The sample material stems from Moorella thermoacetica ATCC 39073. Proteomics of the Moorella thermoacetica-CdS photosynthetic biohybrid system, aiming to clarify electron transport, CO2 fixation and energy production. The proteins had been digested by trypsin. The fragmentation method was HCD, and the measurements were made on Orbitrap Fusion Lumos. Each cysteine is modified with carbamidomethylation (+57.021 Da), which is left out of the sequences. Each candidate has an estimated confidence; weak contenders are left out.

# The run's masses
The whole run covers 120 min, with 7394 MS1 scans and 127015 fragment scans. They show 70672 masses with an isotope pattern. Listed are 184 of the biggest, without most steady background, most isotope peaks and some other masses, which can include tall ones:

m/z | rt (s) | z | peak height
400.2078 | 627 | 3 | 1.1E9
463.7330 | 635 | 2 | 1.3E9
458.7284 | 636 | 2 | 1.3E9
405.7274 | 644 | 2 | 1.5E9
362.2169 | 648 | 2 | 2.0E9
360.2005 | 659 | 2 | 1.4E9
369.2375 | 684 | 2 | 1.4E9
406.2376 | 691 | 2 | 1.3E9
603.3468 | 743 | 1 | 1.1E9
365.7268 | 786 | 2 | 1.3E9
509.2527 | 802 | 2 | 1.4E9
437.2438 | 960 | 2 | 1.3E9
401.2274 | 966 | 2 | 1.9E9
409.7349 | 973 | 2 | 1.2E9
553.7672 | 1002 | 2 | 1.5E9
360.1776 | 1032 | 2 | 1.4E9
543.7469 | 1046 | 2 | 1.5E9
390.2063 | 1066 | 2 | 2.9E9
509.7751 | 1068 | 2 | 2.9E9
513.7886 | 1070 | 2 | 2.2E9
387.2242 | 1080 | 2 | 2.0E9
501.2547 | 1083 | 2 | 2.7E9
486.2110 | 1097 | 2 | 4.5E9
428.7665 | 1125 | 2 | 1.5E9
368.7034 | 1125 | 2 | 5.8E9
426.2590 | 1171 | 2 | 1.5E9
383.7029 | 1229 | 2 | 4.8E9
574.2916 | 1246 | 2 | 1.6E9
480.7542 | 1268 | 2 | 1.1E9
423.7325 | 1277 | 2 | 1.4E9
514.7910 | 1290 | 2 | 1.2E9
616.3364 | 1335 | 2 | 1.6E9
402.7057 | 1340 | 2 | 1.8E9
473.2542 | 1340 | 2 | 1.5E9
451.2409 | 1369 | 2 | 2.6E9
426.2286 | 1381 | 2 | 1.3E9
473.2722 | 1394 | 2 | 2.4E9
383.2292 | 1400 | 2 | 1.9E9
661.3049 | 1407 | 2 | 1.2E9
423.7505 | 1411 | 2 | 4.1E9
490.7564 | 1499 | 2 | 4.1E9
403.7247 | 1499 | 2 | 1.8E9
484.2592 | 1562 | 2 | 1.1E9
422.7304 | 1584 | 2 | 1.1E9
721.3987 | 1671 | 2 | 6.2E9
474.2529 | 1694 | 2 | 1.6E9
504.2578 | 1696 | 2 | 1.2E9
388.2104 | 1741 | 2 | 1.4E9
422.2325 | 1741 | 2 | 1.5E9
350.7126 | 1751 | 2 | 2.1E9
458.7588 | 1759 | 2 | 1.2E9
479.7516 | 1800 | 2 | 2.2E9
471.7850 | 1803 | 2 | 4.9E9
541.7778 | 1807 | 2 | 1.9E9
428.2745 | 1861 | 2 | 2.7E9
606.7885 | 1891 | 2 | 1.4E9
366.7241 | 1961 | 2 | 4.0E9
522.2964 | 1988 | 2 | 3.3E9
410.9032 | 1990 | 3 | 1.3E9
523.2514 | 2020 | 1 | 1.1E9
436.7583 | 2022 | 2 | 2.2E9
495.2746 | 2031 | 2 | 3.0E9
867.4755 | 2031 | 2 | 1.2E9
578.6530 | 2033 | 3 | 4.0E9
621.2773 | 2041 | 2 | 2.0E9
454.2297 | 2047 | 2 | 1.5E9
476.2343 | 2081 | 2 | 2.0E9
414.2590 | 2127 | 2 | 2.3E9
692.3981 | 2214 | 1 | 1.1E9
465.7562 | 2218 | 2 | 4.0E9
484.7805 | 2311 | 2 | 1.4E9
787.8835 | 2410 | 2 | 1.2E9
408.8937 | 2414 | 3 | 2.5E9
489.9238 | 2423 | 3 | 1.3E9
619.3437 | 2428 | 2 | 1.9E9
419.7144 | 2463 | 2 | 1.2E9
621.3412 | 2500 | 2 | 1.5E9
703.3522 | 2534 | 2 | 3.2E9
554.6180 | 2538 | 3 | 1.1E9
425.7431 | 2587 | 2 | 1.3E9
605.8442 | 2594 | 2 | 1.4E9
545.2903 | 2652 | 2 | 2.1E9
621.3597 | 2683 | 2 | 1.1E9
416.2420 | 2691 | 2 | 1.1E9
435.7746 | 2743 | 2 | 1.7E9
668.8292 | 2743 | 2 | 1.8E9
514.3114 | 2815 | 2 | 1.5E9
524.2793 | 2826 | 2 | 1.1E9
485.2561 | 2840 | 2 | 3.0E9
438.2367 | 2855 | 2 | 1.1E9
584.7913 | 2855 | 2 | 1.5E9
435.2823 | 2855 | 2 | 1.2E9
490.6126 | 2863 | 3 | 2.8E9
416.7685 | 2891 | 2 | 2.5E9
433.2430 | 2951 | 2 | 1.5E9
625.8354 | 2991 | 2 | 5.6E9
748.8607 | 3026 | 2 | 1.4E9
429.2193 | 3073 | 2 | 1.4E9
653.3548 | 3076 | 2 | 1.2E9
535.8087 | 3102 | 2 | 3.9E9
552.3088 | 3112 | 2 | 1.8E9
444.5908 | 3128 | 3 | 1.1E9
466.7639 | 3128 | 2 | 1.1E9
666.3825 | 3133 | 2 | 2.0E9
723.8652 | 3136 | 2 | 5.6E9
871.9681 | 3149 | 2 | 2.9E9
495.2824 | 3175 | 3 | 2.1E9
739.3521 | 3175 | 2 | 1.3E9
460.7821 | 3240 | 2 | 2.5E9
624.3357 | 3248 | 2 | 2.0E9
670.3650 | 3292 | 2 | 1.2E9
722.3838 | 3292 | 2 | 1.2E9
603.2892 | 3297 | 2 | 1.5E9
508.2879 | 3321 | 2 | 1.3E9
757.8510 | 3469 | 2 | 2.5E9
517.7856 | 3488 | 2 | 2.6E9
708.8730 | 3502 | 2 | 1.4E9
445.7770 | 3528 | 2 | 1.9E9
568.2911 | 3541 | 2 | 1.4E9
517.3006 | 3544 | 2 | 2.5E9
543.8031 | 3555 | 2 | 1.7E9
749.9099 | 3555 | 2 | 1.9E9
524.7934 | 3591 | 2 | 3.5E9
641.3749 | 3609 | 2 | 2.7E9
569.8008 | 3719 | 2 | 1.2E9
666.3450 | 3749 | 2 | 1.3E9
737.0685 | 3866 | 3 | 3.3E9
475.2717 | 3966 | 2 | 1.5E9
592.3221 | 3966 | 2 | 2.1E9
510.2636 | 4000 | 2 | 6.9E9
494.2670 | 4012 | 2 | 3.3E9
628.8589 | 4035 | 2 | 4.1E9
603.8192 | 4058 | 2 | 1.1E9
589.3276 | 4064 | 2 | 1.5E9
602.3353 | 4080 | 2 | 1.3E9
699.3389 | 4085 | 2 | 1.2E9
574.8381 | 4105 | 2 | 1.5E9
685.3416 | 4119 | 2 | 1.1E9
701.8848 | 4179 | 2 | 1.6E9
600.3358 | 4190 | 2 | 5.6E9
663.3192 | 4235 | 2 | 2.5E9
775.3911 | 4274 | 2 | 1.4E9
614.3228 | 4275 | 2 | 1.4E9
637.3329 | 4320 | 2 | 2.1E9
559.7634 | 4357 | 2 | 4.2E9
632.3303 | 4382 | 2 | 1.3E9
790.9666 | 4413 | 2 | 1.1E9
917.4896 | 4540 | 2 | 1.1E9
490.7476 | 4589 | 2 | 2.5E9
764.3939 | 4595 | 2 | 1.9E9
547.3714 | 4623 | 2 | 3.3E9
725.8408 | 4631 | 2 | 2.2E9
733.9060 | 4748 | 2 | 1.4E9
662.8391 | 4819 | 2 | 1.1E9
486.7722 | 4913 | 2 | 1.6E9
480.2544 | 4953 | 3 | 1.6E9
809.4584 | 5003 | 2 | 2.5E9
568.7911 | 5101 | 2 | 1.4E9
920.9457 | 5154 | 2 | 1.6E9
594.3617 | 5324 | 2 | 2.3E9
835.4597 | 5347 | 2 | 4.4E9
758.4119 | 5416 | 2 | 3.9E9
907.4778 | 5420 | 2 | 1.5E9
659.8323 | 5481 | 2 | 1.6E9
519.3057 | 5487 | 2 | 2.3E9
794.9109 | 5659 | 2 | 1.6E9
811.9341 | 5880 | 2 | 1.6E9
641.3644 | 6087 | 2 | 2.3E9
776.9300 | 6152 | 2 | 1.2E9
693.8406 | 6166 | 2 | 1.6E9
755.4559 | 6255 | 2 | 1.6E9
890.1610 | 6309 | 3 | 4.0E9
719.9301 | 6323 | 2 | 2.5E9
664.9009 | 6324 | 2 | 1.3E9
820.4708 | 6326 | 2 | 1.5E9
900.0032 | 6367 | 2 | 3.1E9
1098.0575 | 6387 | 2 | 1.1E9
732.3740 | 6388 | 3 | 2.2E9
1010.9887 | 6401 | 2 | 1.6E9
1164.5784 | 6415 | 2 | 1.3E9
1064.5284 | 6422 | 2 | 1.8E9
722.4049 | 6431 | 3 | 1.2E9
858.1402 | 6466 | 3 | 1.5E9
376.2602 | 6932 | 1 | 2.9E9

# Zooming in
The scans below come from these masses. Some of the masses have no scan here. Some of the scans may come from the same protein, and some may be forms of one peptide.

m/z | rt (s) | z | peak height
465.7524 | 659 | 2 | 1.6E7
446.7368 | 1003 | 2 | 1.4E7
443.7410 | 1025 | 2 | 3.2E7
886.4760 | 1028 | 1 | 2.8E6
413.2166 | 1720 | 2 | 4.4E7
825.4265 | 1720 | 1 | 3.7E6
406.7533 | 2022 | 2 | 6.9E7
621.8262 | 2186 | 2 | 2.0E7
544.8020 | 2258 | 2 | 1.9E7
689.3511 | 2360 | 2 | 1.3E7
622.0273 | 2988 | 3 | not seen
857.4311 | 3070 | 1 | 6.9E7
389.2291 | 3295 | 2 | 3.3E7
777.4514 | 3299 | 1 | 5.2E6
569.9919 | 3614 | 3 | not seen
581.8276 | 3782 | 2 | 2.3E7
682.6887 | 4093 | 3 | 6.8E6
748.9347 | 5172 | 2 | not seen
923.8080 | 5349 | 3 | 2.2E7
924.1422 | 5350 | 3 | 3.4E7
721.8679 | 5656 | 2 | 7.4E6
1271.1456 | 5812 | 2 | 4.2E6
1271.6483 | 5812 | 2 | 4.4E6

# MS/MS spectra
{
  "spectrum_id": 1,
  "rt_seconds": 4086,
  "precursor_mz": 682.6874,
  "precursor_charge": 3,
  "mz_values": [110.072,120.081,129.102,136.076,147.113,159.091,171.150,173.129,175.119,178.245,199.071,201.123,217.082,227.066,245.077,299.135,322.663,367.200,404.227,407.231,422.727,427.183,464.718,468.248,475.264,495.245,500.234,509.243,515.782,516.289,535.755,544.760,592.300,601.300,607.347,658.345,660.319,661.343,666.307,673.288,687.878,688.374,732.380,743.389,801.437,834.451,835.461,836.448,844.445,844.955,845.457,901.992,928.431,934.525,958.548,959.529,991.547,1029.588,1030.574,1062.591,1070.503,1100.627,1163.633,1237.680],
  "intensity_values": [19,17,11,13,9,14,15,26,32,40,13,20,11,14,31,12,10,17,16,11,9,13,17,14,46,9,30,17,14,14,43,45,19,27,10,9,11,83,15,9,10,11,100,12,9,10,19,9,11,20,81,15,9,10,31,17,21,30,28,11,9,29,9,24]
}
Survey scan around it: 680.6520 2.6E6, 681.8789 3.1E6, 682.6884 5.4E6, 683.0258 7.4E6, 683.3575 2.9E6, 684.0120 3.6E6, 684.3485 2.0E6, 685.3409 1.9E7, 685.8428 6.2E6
Fragment annotation:
175.119: y1 +R
404.227: y3 +TQ
475.264: y4 +A
661.343: y5 +W
732.380: y6 +A
845.457: y7 +L
958.548: y8 +L
1029.588: y9 +A
1100.627: y10 +A
1237.680: y11 +H
687.878: y12(2+) +H
801.437: y14(2+) +VQ
844.955: y15(2+) +S
245.077: b2 +ED
509.243: b9(2+)
544.760: b10(2+) +A
601.300: b11(2+) +L
322.663: y5-NH3(2+)
743.389: y13-NH3(2+)
836.448: y15-NH3(2+)
227.066: b2-H2O
427.183: b4-H2O
928.431: b8-H2O
464.718: b8-H2O(2+)
500.234: b9-H2O(2+)
1070.503: b10-H2O
535.755: b10-H2O(2+)
592.300: b11-H2O(2+)
217.082: a2
173.129: int(LS-CO)
201.123: int(LS)
110.072: imm H
159.091: imm W
688.374: y12(2+)+i
Proposed peptide: EDLSVQHHAALLAWATQR 0.99
Protein: Xanthine dehydrogenase, molybdenum binding subunit apoprotein (Moth_1999, Q2RGZ4)

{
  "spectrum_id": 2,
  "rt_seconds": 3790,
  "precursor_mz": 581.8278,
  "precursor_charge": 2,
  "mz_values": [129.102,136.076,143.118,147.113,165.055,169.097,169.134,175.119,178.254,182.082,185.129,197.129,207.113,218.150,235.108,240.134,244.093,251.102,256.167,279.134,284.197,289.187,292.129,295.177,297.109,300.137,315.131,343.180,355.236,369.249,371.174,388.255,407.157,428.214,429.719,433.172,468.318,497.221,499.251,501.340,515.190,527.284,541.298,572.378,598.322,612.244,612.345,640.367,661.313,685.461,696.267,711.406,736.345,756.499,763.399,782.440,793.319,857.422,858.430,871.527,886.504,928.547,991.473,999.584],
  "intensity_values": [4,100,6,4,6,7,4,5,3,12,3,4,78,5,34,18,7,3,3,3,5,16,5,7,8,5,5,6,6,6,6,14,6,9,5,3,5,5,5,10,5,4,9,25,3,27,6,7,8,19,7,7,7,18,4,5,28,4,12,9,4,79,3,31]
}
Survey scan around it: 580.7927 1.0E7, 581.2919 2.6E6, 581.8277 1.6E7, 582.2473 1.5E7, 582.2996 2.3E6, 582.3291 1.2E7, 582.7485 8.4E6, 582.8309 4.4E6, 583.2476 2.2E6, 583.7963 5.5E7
Fragment annotation:
147.113: y1 +K
218.150: y2 +A
289.187: y3 +A
388.255: y4 +V
501.340: y5 +L
572.378: y6 +A
685.461: y7 +L
756.499: y8 +A
871.527: y9 +D
928.547: y10 +G
999.584: y11 +A
235.108: b2 +YA
292.129: b3 +G
407.157: b4 +D
129.102: y1-H2O
207.113: a2
185.129: int(AL)
244.093: int(AGD)
256.167: int(ALA)
284.197: int(ALV)
315.131: int(AGDA)
355.236: int(ALVA)
369.249: int(ALAL)
136.076: imm Y
Proposed peptide: YAGDALALVAAK 0.99
Protein: Xanthine dehydrogenase, molybdenum binding subunit apoprotein (Moth_1999, Q2RGZ4)
Apparently also in the isolation window: APAMPPGGGMDY (2+, m/z 582.25): b2 169.097, y1 182.082, b3 240.134, y2 297.109, b4 371.174, y7 696.267, b9 736.345, y8 793.319

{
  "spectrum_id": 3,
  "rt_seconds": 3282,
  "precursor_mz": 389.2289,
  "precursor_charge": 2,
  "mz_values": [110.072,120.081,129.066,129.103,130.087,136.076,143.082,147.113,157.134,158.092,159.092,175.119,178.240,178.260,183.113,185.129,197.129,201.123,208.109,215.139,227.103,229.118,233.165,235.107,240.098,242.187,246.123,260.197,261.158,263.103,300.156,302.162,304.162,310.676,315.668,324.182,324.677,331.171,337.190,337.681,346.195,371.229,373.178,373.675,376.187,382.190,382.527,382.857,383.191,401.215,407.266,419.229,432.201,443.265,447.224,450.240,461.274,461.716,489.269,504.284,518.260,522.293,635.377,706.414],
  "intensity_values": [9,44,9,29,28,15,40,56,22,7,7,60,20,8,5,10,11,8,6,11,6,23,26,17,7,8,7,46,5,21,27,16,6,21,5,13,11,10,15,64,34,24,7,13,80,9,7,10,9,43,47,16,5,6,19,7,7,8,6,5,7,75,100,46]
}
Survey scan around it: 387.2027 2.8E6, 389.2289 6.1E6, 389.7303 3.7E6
Fragment annotation:
147.113: y1 +K
260.197: y2 +I
407.266: y3 +F
522.293: y4 +D
635.377: y5 +L
706.414: y6 +A
143.082: b2 +AA
518.260: b5 +LDF
129.103: y1-H2O
130.087: y1-NH3
242.187: y2-H2O
504.284: y4-H2O
300.156: int(ALD)
376.187: int(LDF)
447.224: int(ALDF)
489.269: int(LDFI)
120.081: imm F
Proposed peptide: AALDFIK 0.99
Protein: Xanthine dehydrogenase, molybdenum binding subunit apoprotein (Moth_1999, Q2RGZ4)

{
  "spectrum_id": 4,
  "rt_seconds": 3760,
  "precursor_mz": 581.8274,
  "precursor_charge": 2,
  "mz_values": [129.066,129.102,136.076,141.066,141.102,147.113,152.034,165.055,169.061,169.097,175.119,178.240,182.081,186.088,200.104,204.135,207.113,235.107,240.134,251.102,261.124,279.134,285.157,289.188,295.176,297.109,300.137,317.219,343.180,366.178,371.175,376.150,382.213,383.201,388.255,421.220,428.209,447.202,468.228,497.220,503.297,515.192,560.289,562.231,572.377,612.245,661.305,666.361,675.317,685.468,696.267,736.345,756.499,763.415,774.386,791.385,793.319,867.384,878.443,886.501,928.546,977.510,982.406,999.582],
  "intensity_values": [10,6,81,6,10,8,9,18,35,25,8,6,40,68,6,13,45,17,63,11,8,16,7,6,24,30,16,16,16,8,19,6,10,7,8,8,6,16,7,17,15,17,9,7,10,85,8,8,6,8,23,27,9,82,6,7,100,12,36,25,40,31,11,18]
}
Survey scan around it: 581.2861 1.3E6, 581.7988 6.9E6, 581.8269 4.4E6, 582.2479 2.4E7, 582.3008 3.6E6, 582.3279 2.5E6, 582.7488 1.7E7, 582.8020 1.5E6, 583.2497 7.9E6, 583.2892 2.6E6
Same precursor as scan 2 and at about the same time. Shared peaks include scan 2's y1, y3, y4, y6, y7, y8, y10 and y11.
Fragment annotation:
147.113: y1 +K
289.188: y3 +AA
388.255: y4 +V
572.377: y6 +AL
685.468: y7 +L
756.499: y8 +A
928.546: y10 +GD
999.582: y11 +A
235.107: b2 +YA
129.102: y1-H2O
207.113: a2
136.076: imm Y
Proposed peptide: YAGDALALVAAK 0.99
Protein: Xanthine dehydrogenase, molybdenum binding subunit apoprotein (Moth_1999, Q2RGZ4)
Apparently also in the isolation window: APAMPPGGGMDY (2+, m/z 582.25): b2 169.097, y1 182.081, b3 240.134, y2 297.109, b4 371.175, b5 468.228, y7 696.267, b9 736.345, y8 793.319, b10 867.384

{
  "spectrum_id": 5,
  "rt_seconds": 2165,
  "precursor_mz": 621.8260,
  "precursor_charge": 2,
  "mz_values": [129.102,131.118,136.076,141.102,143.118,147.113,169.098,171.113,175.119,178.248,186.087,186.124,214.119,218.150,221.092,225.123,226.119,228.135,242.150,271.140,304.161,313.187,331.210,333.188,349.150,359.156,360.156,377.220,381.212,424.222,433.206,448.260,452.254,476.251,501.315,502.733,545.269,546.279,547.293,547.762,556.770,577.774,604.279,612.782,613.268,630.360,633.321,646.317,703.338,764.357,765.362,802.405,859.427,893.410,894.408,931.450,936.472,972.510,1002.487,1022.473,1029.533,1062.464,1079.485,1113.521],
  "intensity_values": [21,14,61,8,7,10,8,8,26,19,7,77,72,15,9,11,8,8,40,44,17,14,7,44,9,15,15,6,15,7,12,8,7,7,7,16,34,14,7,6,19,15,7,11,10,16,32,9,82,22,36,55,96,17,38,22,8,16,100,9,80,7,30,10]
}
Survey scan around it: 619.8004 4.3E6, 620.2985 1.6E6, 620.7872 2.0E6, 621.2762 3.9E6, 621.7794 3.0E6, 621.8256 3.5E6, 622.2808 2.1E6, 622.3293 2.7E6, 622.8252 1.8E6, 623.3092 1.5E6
Fragment annotation:
175.119: y1 +R
333.188: y3 +TG
545.269: y5 +PD
646.317: y6 +T
703.338: y7 +G
802.405: y8 +V
859.427: y9 +G
972.510: y10 +L
1029.533: y11 +G
214.119: b2 +NV
271.140: b3 +G
424.222: b5-NH3
186.124: a2
143.118: int(GL-CO)
171.113: int(GL)
228.135: int(GLG)
Proposed peptide: NVGLGVGTPDTGR 0.99
Protein: Xanthine dehydrogenase, molybdenum binding subunit apoprotein (Moth_1999, Q2RGZ4)
Apparently also in the isolation window: YGQEMSIEER (2+, m/z 621.28): b2 221.092, y2 304.161, b3 349.150, y3 433.206, y5 633.321, y6 764.357, y7 893.410

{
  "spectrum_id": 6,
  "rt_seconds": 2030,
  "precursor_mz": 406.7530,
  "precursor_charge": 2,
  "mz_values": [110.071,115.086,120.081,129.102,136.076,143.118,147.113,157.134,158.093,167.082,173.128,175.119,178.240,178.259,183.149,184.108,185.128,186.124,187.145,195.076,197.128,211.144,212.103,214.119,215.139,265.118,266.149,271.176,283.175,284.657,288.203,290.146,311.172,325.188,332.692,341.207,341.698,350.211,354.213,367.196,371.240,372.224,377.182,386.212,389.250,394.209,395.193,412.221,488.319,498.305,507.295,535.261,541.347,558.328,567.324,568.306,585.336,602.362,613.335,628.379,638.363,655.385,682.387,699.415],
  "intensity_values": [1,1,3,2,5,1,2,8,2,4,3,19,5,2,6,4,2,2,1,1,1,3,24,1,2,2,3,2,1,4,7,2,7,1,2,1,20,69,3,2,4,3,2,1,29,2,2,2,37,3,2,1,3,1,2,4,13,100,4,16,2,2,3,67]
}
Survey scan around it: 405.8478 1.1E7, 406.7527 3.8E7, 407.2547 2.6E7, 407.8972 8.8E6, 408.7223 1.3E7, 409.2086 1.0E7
Fragment annotation:
175.119: y1 +R
288.203: y2 +I
389.250: y3 +T
488.319: y4 +V
602.362: y5 +N
699.415: y6 +P
350.211: y6(2+)
211.144: b2 +IP
325.188: b3 +N
158.093: y1-NH3
271.176: y2-NH3
371.240: y3-H2O
372.224: y3-NH3
585.336: y5-NH3
682.387: y6-NH3
341.207: y6-H2O(2+)
341.698: y6-NH3(2+)
507.295: b5-H2O
183.149: a2
184.108: int(PN-CO)
186.124: int(NV-CO)
187.145: int(TI-CO)
197.128: int(TI-H2O)
212.103: int(PN)
214.119: int(NV)
215.139: int(TI)
311.172: int(PNV)
412.221: int(PNVT)
Proposed peptide: IPNVTIR 0.99
Protein: Xanthine dehydrogenase, molybdenum binding subunit apoprotein (Moth_1999, Q2RGZ4)

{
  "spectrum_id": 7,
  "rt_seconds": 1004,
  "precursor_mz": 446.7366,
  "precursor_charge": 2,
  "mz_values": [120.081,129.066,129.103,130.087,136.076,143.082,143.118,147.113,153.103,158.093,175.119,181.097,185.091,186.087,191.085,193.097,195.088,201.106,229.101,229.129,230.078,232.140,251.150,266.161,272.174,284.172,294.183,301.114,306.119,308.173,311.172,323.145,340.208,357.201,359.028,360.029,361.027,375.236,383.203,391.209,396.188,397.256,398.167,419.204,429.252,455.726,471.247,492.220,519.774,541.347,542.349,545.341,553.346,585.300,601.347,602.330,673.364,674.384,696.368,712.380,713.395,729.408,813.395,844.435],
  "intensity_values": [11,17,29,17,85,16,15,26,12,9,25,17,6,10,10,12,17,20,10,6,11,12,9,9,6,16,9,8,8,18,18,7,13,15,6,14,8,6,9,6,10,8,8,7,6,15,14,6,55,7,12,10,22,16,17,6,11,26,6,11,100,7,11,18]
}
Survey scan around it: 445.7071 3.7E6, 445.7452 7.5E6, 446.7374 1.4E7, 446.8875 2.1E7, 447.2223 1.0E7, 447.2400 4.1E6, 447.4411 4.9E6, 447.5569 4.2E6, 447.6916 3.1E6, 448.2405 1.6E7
Fragment annotation:
147.113: y1 +K
294.183: y2 +F
601.347: y5 +GHI
729.408: y6 +Q
129.103: y1-H2O
130.087: y1-NH3
712.380: y6-NH3
120.081: imm F
136.076: imm Y
Proposed peptide: YQGHIFK 0.80; none of these 0.20
Protein: Xanthine dehydrogenase, molybdenum binding subunit apoprotein (Moth_1999, Q2RGZ4), if the peptide is right
Apparently also in the isolation window: AGGDPPMPERPSK (3+, m/z 446.89): b2 129.066, b3 186.087, b4 301.114, b5 398.167, y6 713.395, y7 844.435

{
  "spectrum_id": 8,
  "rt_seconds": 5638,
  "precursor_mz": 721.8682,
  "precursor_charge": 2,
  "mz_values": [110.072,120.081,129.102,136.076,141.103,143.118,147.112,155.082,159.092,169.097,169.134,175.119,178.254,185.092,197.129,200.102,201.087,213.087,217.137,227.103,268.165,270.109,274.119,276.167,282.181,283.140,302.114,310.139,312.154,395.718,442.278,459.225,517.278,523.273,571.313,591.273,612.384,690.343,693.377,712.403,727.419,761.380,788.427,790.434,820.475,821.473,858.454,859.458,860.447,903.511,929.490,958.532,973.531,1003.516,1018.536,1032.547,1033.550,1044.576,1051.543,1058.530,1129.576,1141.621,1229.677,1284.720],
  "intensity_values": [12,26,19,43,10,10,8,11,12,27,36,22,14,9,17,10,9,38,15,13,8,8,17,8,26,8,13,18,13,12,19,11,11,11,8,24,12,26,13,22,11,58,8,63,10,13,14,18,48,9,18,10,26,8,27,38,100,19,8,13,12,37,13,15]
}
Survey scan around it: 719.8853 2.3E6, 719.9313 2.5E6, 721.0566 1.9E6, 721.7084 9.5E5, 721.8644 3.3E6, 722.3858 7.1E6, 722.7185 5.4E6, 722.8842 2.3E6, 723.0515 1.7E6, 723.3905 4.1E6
Fragment annotation:
175.119: y1 +R
276.167: y2 +T
591.273: y5 +GEE
690.343: y6 +V
761.380: y7 +A
860.447: y8 +V
973.531: y9 +L
1044.576: y10 +A
1141.621: y11 +P
571.313: y11(2+)
302.114: b2 +DW
274.119: a2
282.181: int(PAL)
159.092: imm W
Proposed peptide: DWPALVAVGEETR 0.99
Protein: Xanthine dehydrogenase, molybdenum binding subunit apoprotein (Moth_1999, Q2RGZ4)

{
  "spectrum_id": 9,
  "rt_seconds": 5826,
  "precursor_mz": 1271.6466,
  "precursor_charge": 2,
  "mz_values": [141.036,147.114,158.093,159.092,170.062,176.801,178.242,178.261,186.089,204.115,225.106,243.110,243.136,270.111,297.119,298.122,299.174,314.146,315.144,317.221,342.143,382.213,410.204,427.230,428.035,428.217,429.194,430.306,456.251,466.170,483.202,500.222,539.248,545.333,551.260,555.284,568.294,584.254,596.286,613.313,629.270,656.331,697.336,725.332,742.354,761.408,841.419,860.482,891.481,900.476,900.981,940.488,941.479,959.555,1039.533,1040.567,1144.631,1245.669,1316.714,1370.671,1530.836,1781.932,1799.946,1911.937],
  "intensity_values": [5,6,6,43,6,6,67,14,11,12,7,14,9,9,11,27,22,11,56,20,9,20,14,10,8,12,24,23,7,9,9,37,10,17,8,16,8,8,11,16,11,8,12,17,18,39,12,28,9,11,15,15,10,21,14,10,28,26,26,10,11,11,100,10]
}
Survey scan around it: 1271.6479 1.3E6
Fragment annotation:
147.114: y1 +K
317.221: y3 +GI
430.306: y4 +I
545.333: y5 +D
761.408: y7 +SE
860.482: y8 +V
959.555: y9 +V
1144.631: y11 +GQ
1245.669: y12 +T
1316.714: y13 +A
1530.836: y15 +TL
1799.946: y18 +PGD
900.476: y18(2+)
315.144: b2 +WQ
429.194: b3 +N
500.222: b4 +A
613.313: b5 +L
742.354: b6 +E
1781.932: y18-H2O
891.481: y18-H2O(2+)
1911.937: y19-NH3
298.122: b2-NH3
483.202: b4-NH3
596.286: b5-NH3
725.332: b6-NH3
158.093: int(NA-CO)
186.089: int(NA)
243.110: int(QN)
243.136: int(LE)
270.111: int(PGD)
299.174: int(NAL)
314.146: int(QNA)
427.230: int(QNAL)
428.217: int(NALE)
555.284: int(PGDTLA)
159.092: imm W
900.981: y18(2+)+i
Proposed peptide: WQNALEPGDTLATGQVVSEDIGIK at M+1 0.99
Protein: Xanthine dehydrogenase, molybdenum binding subunit apoprotein (Moth_1999, Q2RGZ4)

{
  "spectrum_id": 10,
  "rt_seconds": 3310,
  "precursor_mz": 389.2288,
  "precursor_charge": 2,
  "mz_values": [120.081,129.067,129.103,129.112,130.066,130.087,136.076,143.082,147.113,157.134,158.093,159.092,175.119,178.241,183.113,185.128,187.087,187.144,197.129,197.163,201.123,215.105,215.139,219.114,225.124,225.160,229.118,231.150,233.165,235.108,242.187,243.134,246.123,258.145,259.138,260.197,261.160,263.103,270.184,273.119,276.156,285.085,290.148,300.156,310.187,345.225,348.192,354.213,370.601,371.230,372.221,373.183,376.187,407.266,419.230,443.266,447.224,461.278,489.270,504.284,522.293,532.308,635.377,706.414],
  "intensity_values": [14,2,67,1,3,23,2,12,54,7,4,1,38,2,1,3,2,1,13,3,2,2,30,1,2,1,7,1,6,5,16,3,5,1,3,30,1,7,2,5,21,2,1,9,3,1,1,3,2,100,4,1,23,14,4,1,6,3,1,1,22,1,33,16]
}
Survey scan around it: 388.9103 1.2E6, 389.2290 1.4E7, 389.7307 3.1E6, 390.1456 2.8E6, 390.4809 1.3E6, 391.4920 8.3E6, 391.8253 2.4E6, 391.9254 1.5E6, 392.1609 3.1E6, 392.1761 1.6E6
The same precursor as scan 3 and at about the same time. Recurring here: scan 3's b2, y1, y2, y3, y4, y5 and y6.
Fragment annotation:
147.113: y1 +K
260.197: y2 +I
407.266: y3 +F
522.293: y4 +D
635.377: y5 +L
706.414: y6 +A
143.082: b2 +AA
129.103: y1-H2O
130.087: y1-NH3
242.187: y2-H2O
504.284: y4-H2O
300.156: int(ALD)
376.187: int(LDF)
447.224: int(ALDF)
489.270: int(LDFI)
120.081: imm F
Proposed peptide: AALDFIK 0.99
Protein: Xanthine dehydrogenase, molybdenum binding subunit apoprotein (Moth_1999, Q2RGZ4)

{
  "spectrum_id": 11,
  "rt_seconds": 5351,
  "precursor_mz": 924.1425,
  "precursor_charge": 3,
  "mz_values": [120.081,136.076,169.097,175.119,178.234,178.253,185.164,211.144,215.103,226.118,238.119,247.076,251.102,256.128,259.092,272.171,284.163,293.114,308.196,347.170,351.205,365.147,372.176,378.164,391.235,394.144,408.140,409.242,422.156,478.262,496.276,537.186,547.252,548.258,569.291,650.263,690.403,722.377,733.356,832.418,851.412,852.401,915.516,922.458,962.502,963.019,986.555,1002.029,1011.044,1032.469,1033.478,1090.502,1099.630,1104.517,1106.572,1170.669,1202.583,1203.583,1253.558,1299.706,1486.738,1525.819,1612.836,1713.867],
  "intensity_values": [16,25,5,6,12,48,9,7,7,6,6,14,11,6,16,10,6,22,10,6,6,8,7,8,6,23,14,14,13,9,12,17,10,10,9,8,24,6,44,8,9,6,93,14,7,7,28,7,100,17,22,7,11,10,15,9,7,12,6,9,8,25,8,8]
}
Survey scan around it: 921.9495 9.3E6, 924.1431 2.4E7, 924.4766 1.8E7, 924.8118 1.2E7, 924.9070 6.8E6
Fragment annotation:
175.119: y1 +R
272.171: y2 +P
690.403: y6
915.516: y9 +PGA
986.555: y10 +A
1099.630: y11 +L
1170.669: y12 +A
1299.706: y13 +E
1525.819: y15 +PE
1612.836: y16 +S
1713.867: y17 +T
962.502: y19(2+) +PL
1011.044: y20(2+) +P
215.103: b2 +VD
378.164: b3 +Y
1002.029: y20-H2O(2+)
169.097: int(AP)
211.144: int(LP)
226.118: int(APG)
259.092: int(EE)
293.114: int(YE)
308.196: int(LPP)
372.176: int(EEL)
408.140: int(DYE)
409.242: int(PPLT)
422.156: int(YEE)
496.276: int(PPLTS)
136.076: imm Y
Proposed peptide: VDYEELPPLTSPEEALAPGAPALHPR at M+1 0.99
Protein: Xanthine dehydrogenase, molybdenum binding subunit apoprotein (Moth_1999, Q2RGZ4)

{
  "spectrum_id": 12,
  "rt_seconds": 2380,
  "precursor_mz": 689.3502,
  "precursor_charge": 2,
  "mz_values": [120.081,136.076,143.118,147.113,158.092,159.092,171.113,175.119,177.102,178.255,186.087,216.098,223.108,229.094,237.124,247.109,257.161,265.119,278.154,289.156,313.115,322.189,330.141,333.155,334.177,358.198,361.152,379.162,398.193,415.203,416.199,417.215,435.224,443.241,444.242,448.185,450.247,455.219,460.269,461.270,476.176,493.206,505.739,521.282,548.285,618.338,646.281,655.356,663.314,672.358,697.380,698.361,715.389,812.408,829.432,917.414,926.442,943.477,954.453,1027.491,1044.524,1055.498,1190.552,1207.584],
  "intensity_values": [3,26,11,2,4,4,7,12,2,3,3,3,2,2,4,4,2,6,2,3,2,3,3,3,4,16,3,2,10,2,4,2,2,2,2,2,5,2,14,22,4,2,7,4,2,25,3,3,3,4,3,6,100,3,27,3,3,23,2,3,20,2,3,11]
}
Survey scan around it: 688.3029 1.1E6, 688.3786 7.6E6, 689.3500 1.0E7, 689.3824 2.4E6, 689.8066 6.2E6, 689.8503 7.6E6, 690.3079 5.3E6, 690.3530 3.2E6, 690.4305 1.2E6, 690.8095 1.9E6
Fragment annotation:
175.119: y1 +R
322.189: y2 +F
450.247: y4 +GA
521.282: y5 +A
618.338: y6 +P
715.389: y7 +P
358.198: y7(2+)
829.432: y8 +N
943.477: y9 +N
1044.524: y10 +T
1207.584: y11 +Y
171.113: b2 +AV
334.177: b3 +Y
435.224: b4 +T
663.314: b6 +NN
158.092: y1-NH3
698.361: y7-NH3
812.408: y8-NH3
926.442: y9-NH3
1027.491: y10-NH3
1190.552: y11-NH3
417.215: b4-H2O
646.281: b6-NH3
143.118: a2
216.098: int(TN)
229.094: int(NN)
237.124: int(YT-CO)
247.109: int(YT-H2O)
265.119: int(YT)
330.141: int(TNN)
361.152: int(YTN-H2O)
379.162: int(YTN)
493.206: int(YTNN)
120.081: imm F
136.076: imm Y
Proposed peptide: AVYTNNPPAGAFR 0.99
Protein: Xanthine dehydrogenase, molybdenum binding subunit apoprotein (Moth_1999, Q2RGZ4)

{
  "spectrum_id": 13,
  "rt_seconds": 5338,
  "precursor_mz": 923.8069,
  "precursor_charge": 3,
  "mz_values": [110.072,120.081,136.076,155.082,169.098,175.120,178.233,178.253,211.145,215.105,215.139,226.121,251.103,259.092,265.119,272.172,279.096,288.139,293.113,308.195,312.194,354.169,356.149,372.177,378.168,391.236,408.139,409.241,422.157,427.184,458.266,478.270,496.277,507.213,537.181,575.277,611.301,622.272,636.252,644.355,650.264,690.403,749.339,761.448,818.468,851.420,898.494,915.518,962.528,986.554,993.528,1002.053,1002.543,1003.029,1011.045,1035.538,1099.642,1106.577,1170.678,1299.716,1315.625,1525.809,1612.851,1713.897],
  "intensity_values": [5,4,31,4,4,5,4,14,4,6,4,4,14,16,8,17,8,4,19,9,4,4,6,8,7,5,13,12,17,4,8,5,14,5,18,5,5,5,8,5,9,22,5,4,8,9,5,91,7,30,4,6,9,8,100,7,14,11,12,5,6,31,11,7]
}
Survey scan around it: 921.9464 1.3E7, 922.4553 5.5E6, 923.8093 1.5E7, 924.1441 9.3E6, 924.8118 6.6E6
Fragment annotation:
175.120: y1 +R
272.172: y2 +P
690.403: y6
761.448: y7 +A
818.468: y8 +G
915.518: y9 +P
458.266: y9(2+)
986.554: y10 +A
1099.642: y11 +L
1170.678: y12 +A
1299.716: y13 +E
1525.809: y15 +PE
1612.851: y16 +S
1713.897: y17 +T
962.528: y19(2+) +PL
1011.045: y20(2+) +P
215.105: b2 +VD
378.168: b3 +Y
507.213: b4 +E
636.252: b5 +E
749.339: b6 +L
898.494: y9-NH3
1002.053: y20-H2O(2+)
1002.543: y20-NH3(2+)
155.082: int(PG)
169.098: int(AP)
211.145: int(LP)
215.139: int(LT)
226.121: int(APG)
251.103: int(DY-CO)
259.092: int(EE)
265.119: int(YE-CO)
279.096: int(DY)
293.113: int(YE)
312.194: int(PLT)
354.169: int(EEL-H2O)
356.149: int(PEE)
372.177: int(EEL)
408.139: int(DYE)
422.157: int(YEE)
427.184: int(PEEA)
496.277: int(PPLTS)
537.181: int(DYEE)
110.072: imm H
136.076: imm Y
Proposed peptide: VDYEELPPLTSPEEALAPGAPALHPR 0.99
Protein: Xanthine dehydrogenase, molybdenum binding subunit apoprotein (Moth_1999, Q2RGZ4)

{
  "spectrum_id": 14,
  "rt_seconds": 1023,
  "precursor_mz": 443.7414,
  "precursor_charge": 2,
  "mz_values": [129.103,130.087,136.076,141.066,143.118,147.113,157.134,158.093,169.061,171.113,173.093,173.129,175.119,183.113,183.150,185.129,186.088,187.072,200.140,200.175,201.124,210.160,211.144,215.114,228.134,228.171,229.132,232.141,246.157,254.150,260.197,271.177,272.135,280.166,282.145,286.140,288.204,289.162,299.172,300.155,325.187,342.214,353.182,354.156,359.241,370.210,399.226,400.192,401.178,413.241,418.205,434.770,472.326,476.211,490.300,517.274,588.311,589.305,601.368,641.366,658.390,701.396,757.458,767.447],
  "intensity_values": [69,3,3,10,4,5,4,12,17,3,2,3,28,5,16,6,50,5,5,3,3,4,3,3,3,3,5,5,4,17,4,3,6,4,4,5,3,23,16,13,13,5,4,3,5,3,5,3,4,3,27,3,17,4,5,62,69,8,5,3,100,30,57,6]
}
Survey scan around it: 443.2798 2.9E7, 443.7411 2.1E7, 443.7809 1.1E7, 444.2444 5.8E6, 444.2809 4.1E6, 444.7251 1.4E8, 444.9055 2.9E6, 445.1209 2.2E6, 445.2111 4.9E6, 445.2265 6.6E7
Fragment annotation:
175.119: y1 +R
232.141: y2 +G
289.162: y3 +G
418.205: y4 +E
517.274: y5 +V
588.311: y6 +A
701.396: y7 +L
186.088: b2 +AN
299.172: b3 +L
370.210: b4 +A
215.114: y2-NH3
272.135: y3-NH3
400.192: y4-H2O
401.178: y4-NH3
169.061: b2-NH3
282.145: b3-NH3
353.182: b4-NH3
158.093: a2
271.177: a3
342.214: a4
143.118: int(AV-CO)
157.134: int(LA-CO)
171.113: int(AV)
185.129: int(LA)
187.072: int(EG)
200.140: int(NL-CO)
228.134: int(NL)
286.140: int(VEG)
300.155: int(AVE)
413.241: int(LAVE)
Proposed peptide: ANLAVEGGR 0.99
Protein: Xanthine dehydrogenase, molybdenum binding subunit apoprotein (Moth_1999, Q2RGZ4)
Apparently also in the isolation window: KVGELIAR (2+, m/z 443.28): b2 228.171, y2 246.157, y3 359.241, y4 472.326, y5 601.368, y6 658.390, y7 757.458

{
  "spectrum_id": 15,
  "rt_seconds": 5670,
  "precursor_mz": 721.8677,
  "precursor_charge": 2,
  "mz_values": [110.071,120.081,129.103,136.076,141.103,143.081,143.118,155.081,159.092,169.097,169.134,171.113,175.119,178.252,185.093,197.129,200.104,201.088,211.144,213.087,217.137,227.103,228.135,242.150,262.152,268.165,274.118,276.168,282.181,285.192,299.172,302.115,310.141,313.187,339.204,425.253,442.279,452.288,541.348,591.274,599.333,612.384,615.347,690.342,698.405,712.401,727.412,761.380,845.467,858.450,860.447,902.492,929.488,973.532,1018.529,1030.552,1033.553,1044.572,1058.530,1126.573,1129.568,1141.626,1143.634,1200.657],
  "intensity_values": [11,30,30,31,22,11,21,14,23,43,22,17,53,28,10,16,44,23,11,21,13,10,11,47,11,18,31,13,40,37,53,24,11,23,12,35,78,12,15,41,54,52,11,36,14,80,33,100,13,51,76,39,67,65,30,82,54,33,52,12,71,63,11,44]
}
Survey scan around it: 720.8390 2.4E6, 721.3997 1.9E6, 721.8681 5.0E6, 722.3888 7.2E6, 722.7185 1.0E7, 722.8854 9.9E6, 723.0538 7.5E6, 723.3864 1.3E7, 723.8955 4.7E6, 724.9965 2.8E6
The same precursor as scan 8. Shared peaks include scan 8's y2, y5, y6, y7, y8, y9, y10 and y11.
Fragment annotation:
175.119: y1 +R
276.168: y2 +T
591.274: y5 +GEE
690.342: y6 +V
761.380: y7 +A
860.447: y8 +V
973.532: y9 +L
1044.572: y10 +A
1141.626: y11 +P
302.115: b2 +DW
274.118: a2
228.135: int(AVG)
282.181: int(PAL)
452.288: int(PALVA)
159.092: imm W
Proposed peptide: DWPALVAVGEETR 0.99
Protein: Xanthine dehydrogenase, molybdenum binding subunit apoprotein (Moth_1999, Q2RGZ4)

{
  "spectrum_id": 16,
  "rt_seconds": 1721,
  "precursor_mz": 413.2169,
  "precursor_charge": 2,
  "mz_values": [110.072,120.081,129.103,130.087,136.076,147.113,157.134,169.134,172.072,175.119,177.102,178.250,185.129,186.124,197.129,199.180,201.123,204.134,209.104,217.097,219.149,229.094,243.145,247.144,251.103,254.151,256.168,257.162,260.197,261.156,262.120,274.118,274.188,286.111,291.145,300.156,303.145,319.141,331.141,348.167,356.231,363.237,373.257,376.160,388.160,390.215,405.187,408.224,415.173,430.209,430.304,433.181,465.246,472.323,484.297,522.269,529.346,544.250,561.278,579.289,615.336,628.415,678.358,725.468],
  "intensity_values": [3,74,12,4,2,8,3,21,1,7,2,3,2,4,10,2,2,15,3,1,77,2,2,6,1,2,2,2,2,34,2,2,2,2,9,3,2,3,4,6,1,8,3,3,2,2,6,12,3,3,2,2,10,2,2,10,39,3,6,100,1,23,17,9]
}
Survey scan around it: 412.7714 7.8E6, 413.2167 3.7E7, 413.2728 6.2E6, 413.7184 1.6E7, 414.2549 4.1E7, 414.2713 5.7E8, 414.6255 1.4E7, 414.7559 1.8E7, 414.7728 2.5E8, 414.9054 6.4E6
Fragment annotation:
147.113: y1 +K
204.134: y2 +G
261.156: y3 +G
408.224: y4 +F
465.246: y5 +G
522.269: y6 +G
579.289: y7 +G
678.358: y8 +V
247.144: b2 +FV
129.103: y1-H2O
130.087: y1-NH3
186.124: y2-H2O
243.145: y3-H2O
390.215: y4-H2O
219.149: a2
172.072: int(GGG)
262.120: int(GGF)
319.141: int(GGGF)
120.081: imm F
Proposed peptide: FVGGGFGGK 0.99
Protein: Xanthine dehydrogenase, molybdenum binding subunit apoprotein (Moth_1999, Q2RGZ4)
Apparently also in the isolation window: VPVGVVVR (2+, m/z 412.77): y1 175.119, b2 197.129, y2 274.188, y3 373.257, y4 472.323, y5 529.346, y6 628.415, y7 725.468

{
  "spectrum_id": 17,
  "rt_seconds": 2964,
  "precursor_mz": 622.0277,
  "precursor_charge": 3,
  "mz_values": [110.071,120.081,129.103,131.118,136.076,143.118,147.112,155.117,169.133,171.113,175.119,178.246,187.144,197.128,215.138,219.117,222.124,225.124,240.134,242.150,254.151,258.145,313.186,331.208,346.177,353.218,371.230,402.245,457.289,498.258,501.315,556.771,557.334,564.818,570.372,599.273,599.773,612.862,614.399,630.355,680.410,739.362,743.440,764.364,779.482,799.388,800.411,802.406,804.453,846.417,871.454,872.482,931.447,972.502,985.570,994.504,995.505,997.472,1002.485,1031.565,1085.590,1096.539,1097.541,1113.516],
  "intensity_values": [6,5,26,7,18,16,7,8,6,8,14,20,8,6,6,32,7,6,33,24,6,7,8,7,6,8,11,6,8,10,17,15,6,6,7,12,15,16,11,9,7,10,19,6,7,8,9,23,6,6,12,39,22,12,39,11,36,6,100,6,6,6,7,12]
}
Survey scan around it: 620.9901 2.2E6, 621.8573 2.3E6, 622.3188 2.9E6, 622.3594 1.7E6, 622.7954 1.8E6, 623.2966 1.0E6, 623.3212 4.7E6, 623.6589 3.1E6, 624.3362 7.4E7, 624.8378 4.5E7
Fragment annotation:
175.119: y1 +R
457.289: y4 +PGK
570.372: y5 +I
800.411: y7 +DD
871.454: y8 +A
972.502: y9 +T
1085.590: y10 +L
804.453: y16(2+)
680.410: b7
779.482: b8 +V
240.134: b2-NH3
120.081: b2-H2O(2+)
Proposed peptide: KQPGVVAVLTADDIPGKR 0.90
Protein: Xanthine dehydrogenase, molybdenum binding subunit apoprotein (Moth_1999, Q2RGZ4)
Apparently also in the isolation window: EKIEELVLNR (2+, m/z 621.86): b2 258.145, b3 371.230, y3 402.245, y4 501.315, y5 614.399, y6 743.440, y7 872.482, y8 985.570

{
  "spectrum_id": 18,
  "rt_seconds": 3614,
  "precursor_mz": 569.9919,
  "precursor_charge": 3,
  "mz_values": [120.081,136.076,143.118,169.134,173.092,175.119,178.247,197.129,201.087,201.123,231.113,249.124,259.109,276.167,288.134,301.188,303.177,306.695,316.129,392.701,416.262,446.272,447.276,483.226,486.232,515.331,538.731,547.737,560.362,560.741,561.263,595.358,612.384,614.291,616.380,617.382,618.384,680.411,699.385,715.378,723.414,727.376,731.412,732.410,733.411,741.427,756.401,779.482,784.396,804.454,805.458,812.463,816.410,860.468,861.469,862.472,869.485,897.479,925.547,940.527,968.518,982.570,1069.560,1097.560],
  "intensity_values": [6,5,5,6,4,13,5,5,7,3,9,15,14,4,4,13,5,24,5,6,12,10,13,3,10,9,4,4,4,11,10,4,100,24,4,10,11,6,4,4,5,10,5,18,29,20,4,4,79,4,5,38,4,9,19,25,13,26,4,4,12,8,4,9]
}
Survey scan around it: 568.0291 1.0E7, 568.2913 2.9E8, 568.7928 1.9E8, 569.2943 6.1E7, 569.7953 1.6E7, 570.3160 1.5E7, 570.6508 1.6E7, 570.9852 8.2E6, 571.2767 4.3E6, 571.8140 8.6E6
Compared with scan 17, the neutral mass is about 156.11 Da lighter. Recurring here: that scan's b7 and b8. Shifted by that mass: scan 17's y4 to 301.188 (y3 here), y9 to 816.410 (y8 here).
Fragment annotation:
301.188: y3 +PGK
816.410: y8
680.411: b7
779.482: b8 +V
120.081: b2-H2O(2+)
Proposed peptide: KQPGVVAVLTADDIPGK 0.60; AGNTLVAENIIPVIAGR 0.20; none of these 0.20
More than one sequence is compatible with the scan.
Protein: Xanthine dehydrogenase, molybdenum binding subunit apoprotein (Moth_1999, Q2RGZ4), if the peptide is right
Apparently also in the isolation window: DRVDQLGIAEPVIQR (3+, m/z 570.32): y1 175.119, y2 303.177, y3 416.262, b4 486.232, y4 515.331, y5 612.384, b5 614.291, b6 727.376, y6 741.427, b7 784.396, y7 812.463, b8 897.479, y8 925.547, b9 968.518, y9 982.570, b10 1097.560

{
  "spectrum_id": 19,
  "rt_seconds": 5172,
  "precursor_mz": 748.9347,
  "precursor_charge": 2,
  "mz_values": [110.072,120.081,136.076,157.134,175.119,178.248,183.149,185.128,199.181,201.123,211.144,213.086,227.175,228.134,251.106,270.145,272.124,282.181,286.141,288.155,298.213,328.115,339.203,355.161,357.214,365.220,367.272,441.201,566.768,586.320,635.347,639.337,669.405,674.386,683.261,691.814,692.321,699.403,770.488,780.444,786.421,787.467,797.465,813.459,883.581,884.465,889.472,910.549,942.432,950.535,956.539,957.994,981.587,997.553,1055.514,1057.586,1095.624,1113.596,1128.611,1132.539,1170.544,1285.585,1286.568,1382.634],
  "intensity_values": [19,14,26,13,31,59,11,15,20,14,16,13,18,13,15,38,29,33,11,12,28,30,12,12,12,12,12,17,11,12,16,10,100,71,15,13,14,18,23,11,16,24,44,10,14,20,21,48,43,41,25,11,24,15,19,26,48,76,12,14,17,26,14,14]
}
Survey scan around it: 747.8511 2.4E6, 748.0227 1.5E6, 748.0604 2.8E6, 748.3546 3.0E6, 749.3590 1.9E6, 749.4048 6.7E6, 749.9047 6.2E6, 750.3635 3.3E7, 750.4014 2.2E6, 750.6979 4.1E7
Fragment annotation:
175.119: y1 +R
699.403: y5
786.421: y6 +S
956.539: y8 +GL
1057.586: y9 +T
1128.611: y10 +A
227.175: b2 +LL
298.213: b3 +A
199.181: a2
Proposed peptide: LLAAATGLSPWQIR 0.90
Protein: Xanthine dehydrogenase, molybdenum binding subunit apoprotein (Moth_1999, Q2RGZ4)
Apparently also in the isolation window: SSLLNAIQPGLNLR (2+, m/z 748.43): b3 288.155, b6 586.320, y6 669.405, y7 797.465, y8 910.549, y9 981.587, y10 1095.624

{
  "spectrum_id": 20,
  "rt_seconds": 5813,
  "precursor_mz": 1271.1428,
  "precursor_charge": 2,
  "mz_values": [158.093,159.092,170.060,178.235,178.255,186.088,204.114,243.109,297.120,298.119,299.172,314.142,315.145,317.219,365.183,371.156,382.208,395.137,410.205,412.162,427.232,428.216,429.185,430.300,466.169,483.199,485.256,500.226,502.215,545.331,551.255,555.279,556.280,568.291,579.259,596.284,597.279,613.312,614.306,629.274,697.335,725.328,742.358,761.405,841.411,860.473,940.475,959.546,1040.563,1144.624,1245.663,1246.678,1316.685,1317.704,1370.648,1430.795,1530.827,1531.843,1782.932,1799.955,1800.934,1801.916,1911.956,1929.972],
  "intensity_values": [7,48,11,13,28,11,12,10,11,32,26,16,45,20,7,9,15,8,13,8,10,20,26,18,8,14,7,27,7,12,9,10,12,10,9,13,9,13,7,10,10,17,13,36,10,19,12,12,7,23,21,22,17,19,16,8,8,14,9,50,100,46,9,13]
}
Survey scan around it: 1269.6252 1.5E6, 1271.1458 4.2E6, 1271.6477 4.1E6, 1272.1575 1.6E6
Fragment annotation:
317.219: y3 +GIK
430.300: y4 +I
545.331: y5 +D
761.405: y7 +SE
860.473: y8 +V
959.546: y9 +V
1144.624: y11 +GQ
1245.663: y12 +T
1316.685: y13 +A
1530.827: y15 +TL
1799.955: y18 +PGD
315.145: b2 +WQ
429.185: b3 +N
500.226: b4 +A
613.312: b5 +L
742.358: b6 +E
1782.932: y18-NH3
1911.956: y19-NH3
298.119: b2-NH3
412.162: b3-NH3
483.199: b4-NH3
596.284: b5-NH3
725.328: b6-NH3
158.093: int(NA-CO)
186.088: int(NA)
243.109: int(QN)
299.172: int(NAL)
371.156: int(PGDT)
427.232: int(QNAL)
428.216: int(NALE)
555.279: int(PGDTLA)
159.092: imm W
1531.843: y15+i
Proposed peptide: WQNALEPGDTLATGQVVSEDIGIK 0.99
Protein: Xanthine dehydrogenase, molybdenum binding subunit apoprotein (Moth_1999, Q2RGZ4)

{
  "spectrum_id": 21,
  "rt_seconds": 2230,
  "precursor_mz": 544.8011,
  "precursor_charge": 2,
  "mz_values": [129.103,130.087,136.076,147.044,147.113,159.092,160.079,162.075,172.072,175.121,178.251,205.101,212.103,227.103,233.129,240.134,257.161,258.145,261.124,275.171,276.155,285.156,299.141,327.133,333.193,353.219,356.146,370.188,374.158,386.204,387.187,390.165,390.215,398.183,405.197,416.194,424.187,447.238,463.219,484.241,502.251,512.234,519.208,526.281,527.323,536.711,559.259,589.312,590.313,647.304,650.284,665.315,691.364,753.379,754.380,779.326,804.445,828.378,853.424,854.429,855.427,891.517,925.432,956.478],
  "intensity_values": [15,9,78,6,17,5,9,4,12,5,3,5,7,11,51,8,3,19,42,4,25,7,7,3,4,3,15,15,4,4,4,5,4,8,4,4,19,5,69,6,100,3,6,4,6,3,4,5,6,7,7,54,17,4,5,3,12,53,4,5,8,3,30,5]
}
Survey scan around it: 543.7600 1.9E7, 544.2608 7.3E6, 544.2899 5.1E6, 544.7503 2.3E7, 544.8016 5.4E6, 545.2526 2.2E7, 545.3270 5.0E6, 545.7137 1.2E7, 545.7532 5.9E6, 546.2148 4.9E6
Fragment annotation:
147.113: y1 +K
691.364: y6
804.445: y7 +L
172.072: b2 +GN
285.156: b3 +L
129.103: y1-H2O
130.087: y1-NH3
257.161: a3
Proposed peptide: GNLLSETQVK 0.70; GNLLSETVQK 0.20
The order of two neighbouring residues is in doubt.
Protein: Xanthine dehydrogenase, molybdenum binding subunit apoprotein (Moth_1999, Q2RGZ4), if the peptide is right
Apparently also in the isolation window: YPYYPEEK (2+, m/z 544.75): b2 261.124, y2 276.155, y3 405.197, b3 424.187, y4 502.251, y5 665.315, y6 828.378, y7 925.432

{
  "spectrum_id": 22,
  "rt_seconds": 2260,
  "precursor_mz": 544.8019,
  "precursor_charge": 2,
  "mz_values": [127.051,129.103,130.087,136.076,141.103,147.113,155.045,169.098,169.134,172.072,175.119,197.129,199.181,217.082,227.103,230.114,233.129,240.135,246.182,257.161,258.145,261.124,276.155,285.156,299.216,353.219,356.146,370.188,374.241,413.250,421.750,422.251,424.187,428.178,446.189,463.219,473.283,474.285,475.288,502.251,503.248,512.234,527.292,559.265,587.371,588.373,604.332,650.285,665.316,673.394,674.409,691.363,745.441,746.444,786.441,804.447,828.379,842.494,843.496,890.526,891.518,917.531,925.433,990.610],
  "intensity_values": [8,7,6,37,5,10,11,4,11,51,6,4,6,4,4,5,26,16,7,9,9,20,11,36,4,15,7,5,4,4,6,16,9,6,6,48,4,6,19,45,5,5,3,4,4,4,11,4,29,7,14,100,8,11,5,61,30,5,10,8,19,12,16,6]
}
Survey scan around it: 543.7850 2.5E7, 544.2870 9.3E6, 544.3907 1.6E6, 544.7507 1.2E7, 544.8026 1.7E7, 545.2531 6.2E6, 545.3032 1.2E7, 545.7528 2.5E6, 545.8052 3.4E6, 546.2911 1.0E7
Fragment annotation:
147.113: y1 +K
246.182: y2 +V
374.241: y3 +Q
475.288: y4 +T
604.332: y5 +E
691.363: y6 +S
804.447: y7 +L
917.531: y8 +L
172.072: b2 +GN
285.156: b3 +L
129.103: y1-H2O
130.087: y1-NH3
786.441: y7-H2O
155.045: b2-NH3
257.161: a3
446.189: int(SETQ)
Proposed peptide: GNLLSETQVK 0.99
Protein: Xanthine dehydrogenase, molybdenum binding subunit apoprotein (Moth_1999, Q2RGZ4)
Apparently also in the isolation window: YPYYPEEK (2+, m/z 544.75): b2 261.124, y2 276.155, b3 424.187, y4 502.251, y5 665.316, y6 828.379, y7 925.433

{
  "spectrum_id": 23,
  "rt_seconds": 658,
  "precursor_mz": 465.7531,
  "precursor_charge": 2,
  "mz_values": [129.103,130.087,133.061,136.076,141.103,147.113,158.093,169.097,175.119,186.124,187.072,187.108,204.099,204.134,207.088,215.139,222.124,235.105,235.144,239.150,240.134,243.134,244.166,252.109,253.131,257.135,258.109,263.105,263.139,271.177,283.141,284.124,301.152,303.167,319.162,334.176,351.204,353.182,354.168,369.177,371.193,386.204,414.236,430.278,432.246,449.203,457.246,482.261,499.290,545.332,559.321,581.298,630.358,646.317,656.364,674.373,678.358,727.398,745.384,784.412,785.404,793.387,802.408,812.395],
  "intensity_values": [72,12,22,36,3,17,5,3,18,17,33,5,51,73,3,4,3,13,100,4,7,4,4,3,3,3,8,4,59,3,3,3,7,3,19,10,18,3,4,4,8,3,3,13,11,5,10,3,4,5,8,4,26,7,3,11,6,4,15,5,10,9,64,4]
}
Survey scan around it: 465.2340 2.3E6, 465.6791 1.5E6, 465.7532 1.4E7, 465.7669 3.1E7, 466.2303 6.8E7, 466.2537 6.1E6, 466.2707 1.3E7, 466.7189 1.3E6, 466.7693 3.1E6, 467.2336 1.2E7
Fragment annotation:
175.119: y1 +R
430.278: y4 +AAL
559.321: y5 +E
630.358: y6 +A
745.384: y7 +D
802.408: y8 +G
186.124: b2 +KG
301.152: b3 +D
158.093: y1-NH3
271.177: y2-NH3
169.097: b2-NH3
283.141: b3-H2O
284.124: b3-NH3
457.246: precursor-NH3(2+)
Proposed peptide: KGDAEAALR 0.99
Protein: Xanthine dehydrogenase, molybdenum binding subunit apoprotein (Moth_1999, Q2RGZ4)
Apparently also in the isolation window: KQEIIDGK (2+, m/z 465.77): y1 147.113, y2 204.134, y3 319.162, b3 386.204, y4 432.246, b4 499.290, y5 545.332, y6 674.373, b6 727.398

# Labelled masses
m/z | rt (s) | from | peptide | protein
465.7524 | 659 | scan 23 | KGDAEAALR | Xanthine dehydrogenase, molybdenum binding subunit apoprotein (Q2RGZ4)
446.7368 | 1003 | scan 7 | YQGHIFK (uncertain) | Xanthine dehydrogenase, molybdenum binding subunit apoprotein (Q2RGZ4), if the peptide is right
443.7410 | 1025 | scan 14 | ANLAVEGGR | Xanthine dehydrogenase, molybdenum binding subunit apoprotein (Q2RGZ4)
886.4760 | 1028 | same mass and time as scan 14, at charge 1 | ANLAVEGGR | Xanthine dehydrogenase, molybdenum binding subunit apoprotein (Q2RGZ4)
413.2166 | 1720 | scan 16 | FVGGGFGGK | Xanthine dehydrogenase, molybdenum binding subunit apoprotein (Q2RGZ4)
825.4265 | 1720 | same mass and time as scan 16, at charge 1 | FVGGGFGGK | Xanthine dehydrogenase, molybdenum binding subunit apoprotein (Q2RGZ4)
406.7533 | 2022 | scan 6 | IPNVTIR | Xanthine dehydrogenase, molybdenum binding subunit apoprotein (Q2RGZ4)
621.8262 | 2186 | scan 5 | NVGLGVGTPDTGR | Xanthine dehydrogenase, molybdenum binding subunit apoprotein (Q2RGZ4)
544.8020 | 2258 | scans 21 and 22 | GNLLSETQVK | Xanthine dehydrogenase, molybdenum binding subunit apoprotein (Q2RGZ4)
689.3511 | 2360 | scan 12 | AVYTNNPPAGAFR | Xanthine dehydrogenase, molybdenum binding subunit apoprotein (Q2RGZ4)
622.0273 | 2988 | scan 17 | KQPGVVAVLTADDIPGKR | Xanthine dehydrogenase, molybdenum binding subunit apoprotein (Q2RGZ4)
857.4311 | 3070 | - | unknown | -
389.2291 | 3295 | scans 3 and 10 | AALDFIK | Xanthine dehydrogenase, molybdenum binding subunit apoprotein (Q2RGZ4)
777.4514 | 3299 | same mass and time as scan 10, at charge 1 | AALDFIK | Xanthine dehydrogenase, molybdenum binding subunit apoprotein (Q2RGZ4)
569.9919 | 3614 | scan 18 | KQPGVVAVLTADDIPGK (uncertain) | Xanthine dehydrogenase, molybdenum binding subunit apoprotein (Q2RGZ4), if the peptide is right
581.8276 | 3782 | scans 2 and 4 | YAGDALALVAAK | Xanthine dehydrogenase, molybdenum binding subunit apoprotein (Q2RGZ4)
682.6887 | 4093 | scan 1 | EDLSVQHHAALLAWATQR | Xanthine dehydrogenase, molybdenum binding subunit apoprotein (Q2RGZ4)
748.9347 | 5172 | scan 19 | LLAAATGLSPWQIR | Xanthine dehydrogenase, molybdenum binding subunit apoprotein (Q2RGZ4)
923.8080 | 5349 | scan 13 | VDYEELPPLTSPEEALAPGAPALHPR | Xanthine dehydrogenase, molybdenum binding subunit apoprotein (Q2RGZ4)
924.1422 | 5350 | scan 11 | VDYEELPPLTSPEEALAPGAPALHPR at M+1 | Xanthine dehydrogenase, molybdenum binding subunit apoprotein (Q2RGZ4)
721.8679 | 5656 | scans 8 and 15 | DWPALVAVGEETR | Xanthine dehydrogenase, molybdenum binding subunit apoprotein (Q2RGZ4)
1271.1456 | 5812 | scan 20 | WQNALEPGDTLATGQVVSEDIGIK | Xanthine dehydrogenase, molybdenum binding subunit apoprotein (Q2RGZ4)
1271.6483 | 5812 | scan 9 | WQNALEPGDTLATGQVVSEDIGIK at M+1 | Xanthine dehydrogenase, molybdenum binding subunit apoprotein (Q2RGZ4)

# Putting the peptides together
- Scans 1, 2, 3, 4, 5, 6, 8, 9, 10, 11, 12, 13, 14, 15, 16, 17, 19, 20, 22 and 23: 15 peptides of Xanthine dehydrogenase, molybdenum binding subunit apoprotein (Moth_1999, Q2RGZ4). These scans cover residues 218-235, 243-267, 274-325, 392-418, 488-494, 497-509, 526-563 and 587-608 of its 853 residues. Scans 7, 18 and 21 may belong here too.